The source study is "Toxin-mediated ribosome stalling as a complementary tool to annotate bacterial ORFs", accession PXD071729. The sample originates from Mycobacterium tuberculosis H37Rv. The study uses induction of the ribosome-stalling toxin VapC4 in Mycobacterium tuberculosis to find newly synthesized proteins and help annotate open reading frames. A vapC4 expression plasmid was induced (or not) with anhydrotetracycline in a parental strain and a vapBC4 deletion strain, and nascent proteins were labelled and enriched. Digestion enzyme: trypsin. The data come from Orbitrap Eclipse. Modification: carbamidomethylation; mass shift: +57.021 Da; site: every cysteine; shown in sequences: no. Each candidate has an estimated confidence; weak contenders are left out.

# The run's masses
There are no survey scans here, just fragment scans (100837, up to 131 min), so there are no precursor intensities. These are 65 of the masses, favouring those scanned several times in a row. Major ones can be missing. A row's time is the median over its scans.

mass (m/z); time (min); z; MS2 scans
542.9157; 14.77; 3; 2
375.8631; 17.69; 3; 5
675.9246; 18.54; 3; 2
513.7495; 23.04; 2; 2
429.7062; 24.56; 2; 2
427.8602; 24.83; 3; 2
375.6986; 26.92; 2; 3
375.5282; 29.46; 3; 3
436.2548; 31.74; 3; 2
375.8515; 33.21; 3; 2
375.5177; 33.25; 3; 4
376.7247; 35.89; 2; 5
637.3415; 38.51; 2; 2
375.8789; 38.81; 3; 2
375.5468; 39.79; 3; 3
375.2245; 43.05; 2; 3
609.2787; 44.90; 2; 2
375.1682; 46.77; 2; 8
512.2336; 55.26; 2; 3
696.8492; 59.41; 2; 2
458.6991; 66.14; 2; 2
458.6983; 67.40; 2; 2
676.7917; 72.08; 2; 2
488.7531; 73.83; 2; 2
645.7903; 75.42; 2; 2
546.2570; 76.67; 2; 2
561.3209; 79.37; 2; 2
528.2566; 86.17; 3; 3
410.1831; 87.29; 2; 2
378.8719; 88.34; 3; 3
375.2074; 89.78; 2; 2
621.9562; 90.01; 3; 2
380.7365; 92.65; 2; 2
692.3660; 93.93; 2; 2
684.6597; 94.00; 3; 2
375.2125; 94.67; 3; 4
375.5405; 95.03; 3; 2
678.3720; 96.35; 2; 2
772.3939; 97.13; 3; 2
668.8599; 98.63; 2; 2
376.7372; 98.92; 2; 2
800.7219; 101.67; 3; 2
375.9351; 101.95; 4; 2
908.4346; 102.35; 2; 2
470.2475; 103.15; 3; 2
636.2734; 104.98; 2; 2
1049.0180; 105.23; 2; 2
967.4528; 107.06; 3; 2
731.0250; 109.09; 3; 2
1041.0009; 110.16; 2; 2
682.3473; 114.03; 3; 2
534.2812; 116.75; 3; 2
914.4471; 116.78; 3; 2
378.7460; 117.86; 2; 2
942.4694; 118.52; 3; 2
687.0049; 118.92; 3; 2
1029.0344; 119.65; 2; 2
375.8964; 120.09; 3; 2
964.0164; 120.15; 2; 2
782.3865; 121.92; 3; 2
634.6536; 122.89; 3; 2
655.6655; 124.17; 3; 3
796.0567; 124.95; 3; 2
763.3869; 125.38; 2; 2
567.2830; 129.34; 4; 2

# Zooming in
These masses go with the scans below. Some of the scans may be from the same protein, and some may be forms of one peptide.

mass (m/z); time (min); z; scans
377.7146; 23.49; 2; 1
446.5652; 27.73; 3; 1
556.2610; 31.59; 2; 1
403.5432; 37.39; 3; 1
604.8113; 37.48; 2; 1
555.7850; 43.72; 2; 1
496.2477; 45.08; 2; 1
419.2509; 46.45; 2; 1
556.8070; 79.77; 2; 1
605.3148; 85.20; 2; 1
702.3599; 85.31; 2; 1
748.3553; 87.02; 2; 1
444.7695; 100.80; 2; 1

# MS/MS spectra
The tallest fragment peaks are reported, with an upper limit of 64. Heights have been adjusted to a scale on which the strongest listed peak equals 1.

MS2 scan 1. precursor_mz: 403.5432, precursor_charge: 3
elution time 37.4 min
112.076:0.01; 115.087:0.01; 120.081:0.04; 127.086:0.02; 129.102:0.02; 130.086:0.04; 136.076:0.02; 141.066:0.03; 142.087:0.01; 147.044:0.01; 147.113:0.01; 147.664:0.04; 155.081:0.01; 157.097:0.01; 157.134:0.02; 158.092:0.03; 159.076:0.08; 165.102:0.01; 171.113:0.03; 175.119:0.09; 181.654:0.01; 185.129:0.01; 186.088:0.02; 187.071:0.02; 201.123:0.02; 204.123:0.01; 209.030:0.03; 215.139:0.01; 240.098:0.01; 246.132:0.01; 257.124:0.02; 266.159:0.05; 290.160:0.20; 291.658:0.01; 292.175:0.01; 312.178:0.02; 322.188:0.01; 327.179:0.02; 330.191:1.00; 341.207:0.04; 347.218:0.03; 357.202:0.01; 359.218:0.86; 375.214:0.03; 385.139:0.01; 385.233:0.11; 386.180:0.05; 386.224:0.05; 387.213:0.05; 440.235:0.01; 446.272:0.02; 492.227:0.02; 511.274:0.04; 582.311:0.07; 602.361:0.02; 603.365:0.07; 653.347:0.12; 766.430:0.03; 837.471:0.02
Match: DANAAIAAAQHR (99%)
Protein: Peptidoglycan endopeptidase RipA (ripA, O53168)
Fragment matches: 158.09 y1-NH3, 159.08 a2, 175.12 y1, 187.07 b2, 291.66 y5²⁺, 312.18 y2, 327.18 y6²⁺, 440.24 y3, 511.27 y4, 582.31 y5, 653.35 y6, 766.43 y7, 837.47 y8

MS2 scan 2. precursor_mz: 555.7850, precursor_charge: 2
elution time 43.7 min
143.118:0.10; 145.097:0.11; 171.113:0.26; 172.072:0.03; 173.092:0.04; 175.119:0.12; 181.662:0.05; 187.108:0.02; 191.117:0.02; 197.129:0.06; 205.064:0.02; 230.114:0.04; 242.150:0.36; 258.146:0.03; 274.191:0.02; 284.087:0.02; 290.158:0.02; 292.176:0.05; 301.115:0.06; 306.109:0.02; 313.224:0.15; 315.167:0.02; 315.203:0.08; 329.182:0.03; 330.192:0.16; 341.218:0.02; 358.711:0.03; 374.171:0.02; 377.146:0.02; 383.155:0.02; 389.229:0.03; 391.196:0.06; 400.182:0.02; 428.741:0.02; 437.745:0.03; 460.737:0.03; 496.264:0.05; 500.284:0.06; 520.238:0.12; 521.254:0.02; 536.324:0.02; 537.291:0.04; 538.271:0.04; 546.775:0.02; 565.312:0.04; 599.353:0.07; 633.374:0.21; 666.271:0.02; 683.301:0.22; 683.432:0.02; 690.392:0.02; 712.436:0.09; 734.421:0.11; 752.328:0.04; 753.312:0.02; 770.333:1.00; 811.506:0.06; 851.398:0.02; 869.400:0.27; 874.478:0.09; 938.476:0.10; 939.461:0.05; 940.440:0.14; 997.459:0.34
Match: TAGM(+15.99)TPYVVR (99%)
Protein: Peptidoglycan endopeptidase RipA (ripA, O53168)
Fragment matches: 145.10 a2, 173.09 b2, 175.12 y1, 230.11 b3, 274.19 y2, 358.71 y6-H2O²⁺, 377.15 b4, 460.74 y8-H2O²⁺, 536.32 y4, 546.78 precursor-H2O²⁺, 633.37 y5, 734.42 y6, 874.48 y8-CH4SO, 938.48 y8
Further peaks fit a co-eluting peptide: NGEVLVGQPAK [z=2] - 172.07 b2, 301.12 b3, 315.20 y3, 400.18 b4, 500.28 y5, 599.35 y6, 712.44 y7, 811.51 y8

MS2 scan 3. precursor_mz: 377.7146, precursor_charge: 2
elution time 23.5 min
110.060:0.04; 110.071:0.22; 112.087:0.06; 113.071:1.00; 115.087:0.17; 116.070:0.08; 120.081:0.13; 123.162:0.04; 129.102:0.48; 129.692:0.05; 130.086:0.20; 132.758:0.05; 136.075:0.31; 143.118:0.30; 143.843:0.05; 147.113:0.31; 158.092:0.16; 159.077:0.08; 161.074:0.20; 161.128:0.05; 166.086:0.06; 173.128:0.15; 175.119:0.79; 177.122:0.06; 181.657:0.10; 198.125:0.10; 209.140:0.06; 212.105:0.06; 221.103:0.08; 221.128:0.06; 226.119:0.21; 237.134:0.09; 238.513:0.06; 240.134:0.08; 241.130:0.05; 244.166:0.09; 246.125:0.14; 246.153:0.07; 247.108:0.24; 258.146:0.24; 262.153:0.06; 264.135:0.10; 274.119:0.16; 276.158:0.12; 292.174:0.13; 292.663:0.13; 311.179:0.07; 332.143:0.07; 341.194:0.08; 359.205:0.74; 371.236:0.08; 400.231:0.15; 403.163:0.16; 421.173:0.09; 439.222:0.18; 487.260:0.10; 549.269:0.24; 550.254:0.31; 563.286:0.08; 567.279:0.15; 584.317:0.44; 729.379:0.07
Match: AVPQPSR (90%)
Protein: Possible conserved protein CpsA (cpsA, O06347)
Fragment matches: 112.09 imm. R-NH3, 143.12 a2, 158.09 y1-NH3, 175.12 y1, 262.15 y2, 292.66 y5²⁺, 341.19 y3-H2O, 359.21 y3, 487.26 y4, 563.29 b6-NH3, 584.32 y5

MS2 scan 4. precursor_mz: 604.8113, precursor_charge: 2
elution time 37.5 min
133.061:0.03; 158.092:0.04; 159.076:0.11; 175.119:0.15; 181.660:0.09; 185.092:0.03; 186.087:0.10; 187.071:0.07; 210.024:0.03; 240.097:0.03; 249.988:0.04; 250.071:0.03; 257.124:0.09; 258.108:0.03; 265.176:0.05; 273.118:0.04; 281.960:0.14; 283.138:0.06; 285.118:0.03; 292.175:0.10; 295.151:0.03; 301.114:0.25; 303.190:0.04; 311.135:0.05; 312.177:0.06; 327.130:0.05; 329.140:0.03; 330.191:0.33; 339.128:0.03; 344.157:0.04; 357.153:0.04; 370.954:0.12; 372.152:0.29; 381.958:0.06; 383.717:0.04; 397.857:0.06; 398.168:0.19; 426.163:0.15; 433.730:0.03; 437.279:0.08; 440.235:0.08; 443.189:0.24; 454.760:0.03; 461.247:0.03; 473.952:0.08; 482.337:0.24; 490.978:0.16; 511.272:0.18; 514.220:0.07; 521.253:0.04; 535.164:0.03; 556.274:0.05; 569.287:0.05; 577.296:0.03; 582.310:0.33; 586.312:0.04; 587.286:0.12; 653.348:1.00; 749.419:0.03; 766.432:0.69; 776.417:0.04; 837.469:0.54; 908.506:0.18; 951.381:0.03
The same neutral mass as scan 1, in a different charge state and at about the same time. Recurring here: that scan's y1, y2, y3, y4, y5, y6, y7 and y8.
Match: DANAAIAAAQHR (99%)
Protein: Peptidoglycan endopeptidase RipA (ripA, O53168)
Fragment matches: 158.09 y1-NH3, 159.08 a2, 175.12 y1, 186.09 int(AN), 187.07 b2, 257.12 int(ANA), 273.12 a3, 295.15 y2-NH3, 301.11 b3, 312.18 y2, 344.16 a4, 372.15 b4, 383.72 y7²⁺, 426.16 b5-NH3, 440.24 y3, 443.19 b5, 454.76 y9²⁺, 511.27 y4, 556.27 b6, 582.31 y5, 653.35 y6, 766.43 y7, 837.47 y8, 908.51 y9

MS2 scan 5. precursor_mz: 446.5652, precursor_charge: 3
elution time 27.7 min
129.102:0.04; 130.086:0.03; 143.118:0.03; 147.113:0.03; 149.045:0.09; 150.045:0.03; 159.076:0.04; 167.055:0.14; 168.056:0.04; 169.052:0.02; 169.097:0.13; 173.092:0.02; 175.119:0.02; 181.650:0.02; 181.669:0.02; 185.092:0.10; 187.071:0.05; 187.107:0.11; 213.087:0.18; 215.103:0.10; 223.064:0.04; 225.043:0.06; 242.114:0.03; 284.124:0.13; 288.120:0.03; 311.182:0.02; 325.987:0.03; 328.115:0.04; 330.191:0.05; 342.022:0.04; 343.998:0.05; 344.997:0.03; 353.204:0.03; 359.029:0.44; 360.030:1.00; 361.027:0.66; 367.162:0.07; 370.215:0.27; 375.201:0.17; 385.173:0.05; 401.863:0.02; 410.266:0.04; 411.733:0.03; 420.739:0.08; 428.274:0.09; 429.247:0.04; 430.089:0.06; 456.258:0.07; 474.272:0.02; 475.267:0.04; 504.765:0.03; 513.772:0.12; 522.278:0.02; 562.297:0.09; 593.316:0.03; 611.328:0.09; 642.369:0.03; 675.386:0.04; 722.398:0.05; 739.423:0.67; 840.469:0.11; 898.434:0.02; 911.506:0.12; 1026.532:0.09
Match: VDPDATPGRPNAK (99%)
Protein: Abasic site processing protein (Rv3226c, O05872)
Fragment matches: 129.10 y1-H2O, 130.09 y1-NH3, 147.11 y1, 187.11 a2, 215.10 b2, 284.12 int(PDA), 288.12 int(DAT), 311.18 int(PGR), 328.12 int(DPD), 370.22 y7²⁺, 375.20 y11³⁺, 385.17 int(PDAT), 411.73 y8-H2O²⁺, 420.74 y8²⁺, 429.25 y4, 456.26 y9²⁺, 504.77 y10-H2O²⁺, 513.77 y10²⁺, 522.28 int(PGRPN), 562.30 y11²⁺, 593.32 int(PGRPNA), 642.37 y6, 722.40 y7-NH3, 739.42 y7, 840.47 y8, 911.51 y9, 1026.53 y10

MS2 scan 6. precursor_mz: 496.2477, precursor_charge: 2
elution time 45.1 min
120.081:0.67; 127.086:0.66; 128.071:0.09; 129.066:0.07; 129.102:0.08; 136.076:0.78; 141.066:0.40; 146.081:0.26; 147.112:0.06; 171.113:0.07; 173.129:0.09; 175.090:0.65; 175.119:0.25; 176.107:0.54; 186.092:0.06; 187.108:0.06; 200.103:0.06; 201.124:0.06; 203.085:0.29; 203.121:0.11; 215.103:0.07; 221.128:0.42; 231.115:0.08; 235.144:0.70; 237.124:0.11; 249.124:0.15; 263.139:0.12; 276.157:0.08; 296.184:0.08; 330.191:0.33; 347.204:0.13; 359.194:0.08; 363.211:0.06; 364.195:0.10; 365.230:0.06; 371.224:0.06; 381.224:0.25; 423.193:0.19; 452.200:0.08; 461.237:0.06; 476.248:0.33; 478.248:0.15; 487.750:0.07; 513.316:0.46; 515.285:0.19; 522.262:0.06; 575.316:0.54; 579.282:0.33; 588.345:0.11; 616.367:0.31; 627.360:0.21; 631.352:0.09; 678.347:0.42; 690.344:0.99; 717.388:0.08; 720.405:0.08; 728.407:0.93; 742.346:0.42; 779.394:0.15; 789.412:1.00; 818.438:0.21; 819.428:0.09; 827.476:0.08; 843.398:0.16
Match: AMVDVETAR (99%)
Protein: Peptidoglycan endopeptidase RipA (ripA, O53168)
Fragment matches: 175.09 a2, 175.12 y1, 203.09 b2, 347.20 y3, 476.25 y4, 575.32 y5, 690.34 y6, 789.41 y7
Further peaks fit a co-eluting peptide: FTYGVM(+15.99)EK [z=2] - 147.11 y1, 249.12 b2, 276.16 y2, 423.19 y3, 522.26 y4, 579.28 y5, 742.35 y6, 843.40 y7

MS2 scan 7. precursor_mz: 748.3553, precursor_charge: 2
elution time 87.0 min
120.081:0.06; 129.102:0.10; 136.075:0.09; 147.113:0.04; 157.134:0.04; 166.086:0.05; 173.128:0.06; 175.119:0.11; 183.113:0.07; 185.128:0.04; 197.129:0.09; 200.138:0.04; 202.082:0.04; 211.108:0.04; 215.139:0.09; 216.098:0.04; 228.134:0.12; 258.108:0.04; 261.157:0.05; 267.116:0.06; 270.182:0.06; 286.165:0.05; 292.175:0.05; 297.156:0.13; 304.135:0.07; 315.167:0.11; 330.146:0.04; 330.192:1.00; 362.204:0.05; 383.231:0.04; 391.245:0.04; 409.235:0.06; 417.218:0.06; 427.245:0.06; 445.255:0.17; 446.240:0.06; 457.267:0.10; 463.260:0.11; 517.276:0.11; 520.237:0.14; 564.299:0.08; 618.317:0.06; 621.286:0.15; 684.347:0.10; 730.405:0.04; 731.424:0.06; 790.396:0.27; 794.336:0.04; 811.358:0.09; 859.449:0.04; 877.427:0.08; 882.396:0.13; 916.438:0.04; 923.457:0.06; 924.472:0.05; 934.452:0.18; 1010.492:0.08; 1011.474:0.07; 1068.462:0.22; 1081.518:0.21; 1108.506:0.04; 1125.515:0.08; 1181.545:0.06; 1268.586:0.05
Match: ELQDSGTFTNLDR (90%)
Protein: Possible conserved protein CpsA (cpsA, O06347)
Fragment matches: 120.08 imm. F, 175.12 y1, 215.14 a2, 517.28 y4, 618.32 y5, 923.46 y8, 1010.49 y9, 1125.52 y10

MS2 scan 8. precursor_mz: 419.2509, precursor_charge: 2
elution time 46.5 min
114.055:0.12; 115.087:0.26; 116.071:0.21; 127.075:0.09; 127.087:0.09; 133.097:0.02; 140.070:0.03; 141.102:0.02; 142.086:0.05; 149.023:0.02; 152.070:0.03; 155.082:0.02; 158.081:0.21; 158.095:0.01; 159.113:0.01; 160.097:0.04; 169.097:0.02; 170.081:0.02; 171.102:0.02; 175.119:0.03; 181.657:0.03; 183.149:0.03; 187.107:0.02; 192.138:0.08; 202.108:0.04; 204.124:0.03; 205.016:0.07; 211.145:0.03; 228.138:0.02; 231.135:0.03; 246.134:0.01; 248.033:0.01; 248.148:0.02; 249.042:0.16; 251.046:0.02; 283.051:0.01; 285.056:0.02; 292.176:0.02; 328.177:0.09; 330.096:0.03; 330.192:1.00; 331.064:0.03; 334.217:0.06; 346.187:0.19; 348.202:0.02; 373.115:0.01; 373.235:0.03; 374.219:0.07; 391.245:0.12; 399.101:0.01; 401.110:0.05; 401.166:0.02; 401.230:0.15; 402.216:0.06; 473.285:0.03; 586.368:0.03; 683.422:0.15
Match: GPPLINAR (90%)
Protein: Abasic site processing protein (Rv3226c, O05872)
Fragment matches: 127.09 a2, 155.08 b2, 158.10 y1-NH3, 175.12 y1, 473.29 y4, 586.37 y5, 683.42 y6

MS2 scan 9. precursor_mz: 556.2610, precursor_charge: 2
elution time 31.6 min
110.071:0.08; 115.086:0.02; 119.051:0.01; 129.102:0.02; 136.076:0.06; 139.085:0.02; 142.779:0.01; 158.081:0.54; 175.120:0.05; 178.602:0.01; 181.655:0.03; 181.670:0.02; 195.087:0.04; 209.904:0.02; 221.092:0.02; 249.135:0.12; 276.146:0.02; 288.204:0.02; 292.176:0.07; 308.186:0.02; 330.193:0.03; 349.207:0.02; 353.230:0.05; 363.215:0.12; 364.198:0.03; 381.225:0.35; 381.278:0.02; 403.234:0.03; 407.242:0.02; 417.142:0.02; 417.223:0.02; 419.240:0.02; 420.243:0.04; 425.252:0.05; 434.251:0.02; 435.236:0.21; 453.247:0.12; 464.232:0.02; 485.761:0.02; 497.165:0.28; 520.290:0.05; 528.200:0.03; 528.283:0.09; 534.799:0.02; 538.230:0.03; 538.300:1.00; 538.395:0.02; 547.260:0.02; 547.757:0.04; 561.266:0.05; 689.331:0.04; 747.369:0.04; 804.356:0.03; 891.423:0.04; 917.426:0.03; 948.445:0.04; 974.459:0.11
Match: HGLDNGDLDR (90%)
Protein: Possible conserved protein CpsA (cpsA, O06347)
Fragment matches: 110.07 imm. H, 175.12 y1, 195.09 b2, 403.23 y3, 547.26 precursor-H2O²⁺, 547.76 precursor-NH3²⁺, 689.33 y6, 804.36 y7, 917.43 y8, 974.46 y9

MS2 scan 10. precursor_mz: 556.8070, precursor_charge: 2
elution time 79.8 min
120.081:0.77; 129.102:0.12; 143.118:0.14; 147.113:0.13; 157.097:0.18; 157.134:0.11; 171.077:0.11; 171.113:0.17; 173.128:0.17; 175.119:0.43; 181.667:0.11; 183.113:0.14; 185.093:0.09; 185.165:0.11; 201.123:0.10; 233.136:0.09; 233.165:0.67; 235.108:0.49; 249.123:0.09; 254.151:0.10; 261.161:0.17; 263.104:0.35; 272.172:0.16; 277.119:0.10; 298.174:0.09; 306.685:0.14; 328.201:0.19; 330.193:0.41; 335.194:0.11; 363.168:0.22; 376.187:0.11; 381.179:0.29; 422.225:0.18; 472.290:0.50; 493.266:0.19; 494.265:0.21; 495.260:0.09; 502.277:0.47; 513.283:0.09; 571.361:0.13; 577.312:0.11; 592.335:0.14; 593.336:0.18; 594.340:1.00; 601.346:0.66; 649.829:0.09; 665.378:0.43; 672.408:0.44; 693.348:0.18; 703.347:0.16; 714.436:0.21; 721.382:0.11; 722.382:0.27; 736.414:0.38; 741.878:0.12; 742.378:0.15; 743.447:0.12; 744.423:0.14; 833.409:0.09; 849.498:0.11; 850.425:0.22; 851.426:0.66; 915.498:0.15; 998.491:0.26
Match: (-17.03)-QVSTLVNNVR (90%)
Protein: Abasic site processing protein (Rv3226c, O05872)
Fragment matches: 175.12 y1, 183.11 a2, 381.18 b4-H2O, 494.27 b5-H2O, 502.28 y4, 593.34 b6-H2O, 601.35 y5, 714.44 y6

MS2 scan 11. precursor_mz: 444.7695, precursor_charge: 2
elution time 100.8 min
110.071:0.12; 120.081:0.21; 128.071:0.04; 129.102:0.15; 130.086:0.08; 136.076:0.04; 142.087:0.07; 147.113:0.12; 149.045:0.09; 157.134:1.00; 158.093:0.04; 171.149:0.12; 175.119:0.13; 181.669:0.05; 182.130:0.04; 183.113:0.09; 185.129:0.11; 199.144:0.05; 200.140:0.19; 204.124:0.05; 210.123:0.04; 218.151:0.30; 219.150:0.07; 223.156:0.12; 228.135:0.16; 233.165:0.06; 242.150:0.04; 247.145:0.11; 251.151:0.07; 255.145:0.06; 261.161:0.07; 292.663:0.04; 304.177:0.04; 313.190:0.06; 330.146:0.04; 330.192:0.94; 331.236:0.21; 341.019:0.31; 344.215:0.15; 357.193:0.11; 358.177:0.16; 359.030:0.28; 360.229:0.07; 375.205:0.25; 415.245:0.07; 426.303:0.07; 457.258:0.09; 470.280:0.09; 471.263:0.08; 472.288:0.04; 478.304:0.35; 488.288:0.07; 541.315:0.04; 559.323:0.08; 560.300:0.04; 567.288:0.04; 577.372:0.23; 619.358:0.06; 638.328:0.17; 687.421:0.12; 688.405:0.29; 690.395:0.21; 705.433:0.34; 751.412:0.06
Match: VVAFSIPR (90%)
Protein: Possible conserved protein CpsA (cpsA, O06347)
Fragment matches: 120.08 imm. F, 158.09 y1-NH3, 171.15 a2, 175.12 y1, 199.14 b2, 228.14 y4-NH3²⁺, 255.15 y2-NH3, 472.29 y4, 619.36 y5, 690.40 y6
Further peaks fit a co-eluting peptide: AIQVFLAK [z=2] - 147.11 y1, 185.13 b2, 218.15 y2, 313.19 b3, 331.24 y3, 478.30 y4, 559.32 b5, 577.37 y5, 705.43 y6

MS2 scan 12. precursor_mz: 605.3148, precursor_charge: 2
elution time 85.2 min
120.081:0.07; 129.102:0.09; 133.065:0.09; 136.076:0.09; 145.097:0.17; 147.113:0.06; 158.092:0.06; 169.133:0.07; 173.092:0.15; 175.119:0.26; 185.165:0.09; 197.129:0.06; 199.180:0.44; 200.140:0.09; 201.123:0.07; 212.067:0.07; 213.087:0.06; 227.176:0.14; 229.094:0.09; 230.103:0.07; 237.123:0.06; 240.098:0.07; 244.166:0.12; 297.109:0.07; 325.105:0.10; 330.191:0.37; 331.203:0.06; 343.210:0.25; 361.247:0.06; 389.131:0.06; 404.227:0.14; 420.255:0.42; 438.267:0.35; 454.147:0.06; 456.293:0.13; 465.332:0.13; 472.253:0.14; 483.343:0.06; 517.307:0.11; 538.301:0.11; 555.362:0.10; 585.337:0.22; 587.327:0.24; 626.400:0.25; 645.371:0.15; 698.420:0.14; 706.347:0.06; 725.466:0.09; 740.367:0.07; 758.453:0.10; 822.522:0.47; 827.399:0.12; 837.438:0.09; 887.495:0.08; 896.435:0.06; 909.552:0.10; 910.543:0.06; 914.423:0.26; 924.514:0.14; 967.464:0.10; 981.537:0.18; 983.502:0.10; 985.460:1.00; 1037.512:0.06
Match: NNGPELLEPAR (99%)
Protein: Abasic site processing protein (Rv3226c, O05872)
Fragment matches: 158.09 y1-NH3, 175.12 y1, 212.07 b2-NH3, 229.09 b2, 343.21 y3, 472.25 y4, 585.34 y5, 698.42 y6, 924.51 y8, 981.54 y9

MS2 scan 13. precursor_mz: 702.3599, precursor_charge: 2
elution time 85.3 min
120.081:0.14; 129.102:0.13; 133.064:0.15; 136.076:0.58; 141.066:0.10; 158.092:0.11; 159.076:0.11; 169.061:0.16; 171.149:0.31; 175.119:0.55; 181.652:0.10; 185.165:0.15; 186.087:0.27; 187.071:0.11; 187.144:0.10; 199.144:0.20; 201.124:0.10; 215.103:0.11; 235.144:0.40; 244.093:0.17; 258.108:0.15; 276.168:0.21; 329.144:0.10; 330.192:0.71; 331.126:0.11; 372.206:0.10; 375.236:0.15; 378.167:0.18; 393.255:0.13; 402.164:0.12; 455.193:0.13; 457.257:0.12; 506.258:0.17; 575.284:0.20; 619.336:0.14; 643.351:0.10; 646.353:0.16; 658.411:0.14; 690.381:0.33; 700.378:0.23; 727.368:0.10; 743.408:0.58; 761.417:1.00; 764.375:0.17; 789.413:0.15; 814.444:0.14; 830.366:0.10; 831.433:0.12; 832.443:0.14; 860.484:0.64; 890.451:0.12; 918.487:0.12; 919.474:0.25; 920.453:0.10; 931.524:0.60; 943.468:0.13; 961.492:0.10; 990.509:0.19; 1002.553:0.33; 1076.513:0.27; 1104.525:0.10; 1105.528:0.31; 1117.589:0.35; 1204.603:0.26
Match: ASQDAAVAALTETR (99%)
Protein: Peptidoglycan endopeptidase RipA (ripA, O53168)
Fragment matches: 141.07 b2-H2O, 158.09 y1-NH3, 159.08 b2, 175.12 y1, 187.07 int(DA), 244.09 int(QD), 258.11 int(DAA), 276.17 y2, 331.13 int(SQD), 372.21 y7-H2O²⁺, 402.16 b4, 455.19 b5-H2O, 457.26 y9-H2O²⁺, 506.26 y4, 619.34 y5, 690.38 y6, 743.41 y7-H2O, 761.42 y7, 860.48 y8, 931.52 y9, 1002.55 y10, 1117.59 y11

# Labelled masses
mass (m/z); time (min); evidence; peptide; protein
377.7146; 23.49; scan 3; AVPQPSR; cpsA
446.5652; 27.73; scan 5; VDPDATPGRPNAK; Abasic site processing protein (O05872)
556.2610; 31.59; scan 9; HGLDNGDLDR; cpsA
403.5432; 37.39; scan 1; DANAAIAAAQHR; ripA
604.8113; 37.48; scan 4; DANAAIAAAQHR; ripA
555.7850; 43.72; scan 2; TAGM(+15.99)TPYVVR; ripA
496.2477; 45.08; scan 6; AMVDVETAR; ripA
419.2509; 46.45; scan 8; GPPLINAR; Abasic site processing protein (O05872)
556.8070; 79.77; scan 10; (-17.03)-QVSTLVNNVR; Abasic site processing protein (O05872)
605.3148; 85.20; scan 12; NNGPELLEPAR; Abasic site processing protein (O05872)
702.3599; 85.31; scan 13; ASQDAAVAALTETR; ripA
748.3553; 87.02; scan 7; ELQDSGTFTNLDR; cpsA
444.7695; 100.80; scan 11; VVAFSIPR; cpsA

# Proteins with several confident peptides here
- Scans 1, 2, 4, 6 and 13: 4 peptides of Peptidoglycan endopeptidase RipA (ripA, O53168). These scans cover residues 77-85, 104-115, 192-205 and 459-468 of its 472 residues.
- Scans 3, 7, 9 and 11: 4 peptides of Possible conserved protein CpsA (cpsA, O06347). These scans cover residues 13-19, 124-131, 256-265 and 279-291 of its 512 residues.
- Scans 5, 8, 10 and 12: 4 peptides of Abasic site processing protein (Rv3226c, O05872). These scans cover residues 84-91, 122-134 and 223-243 of its 252 residues.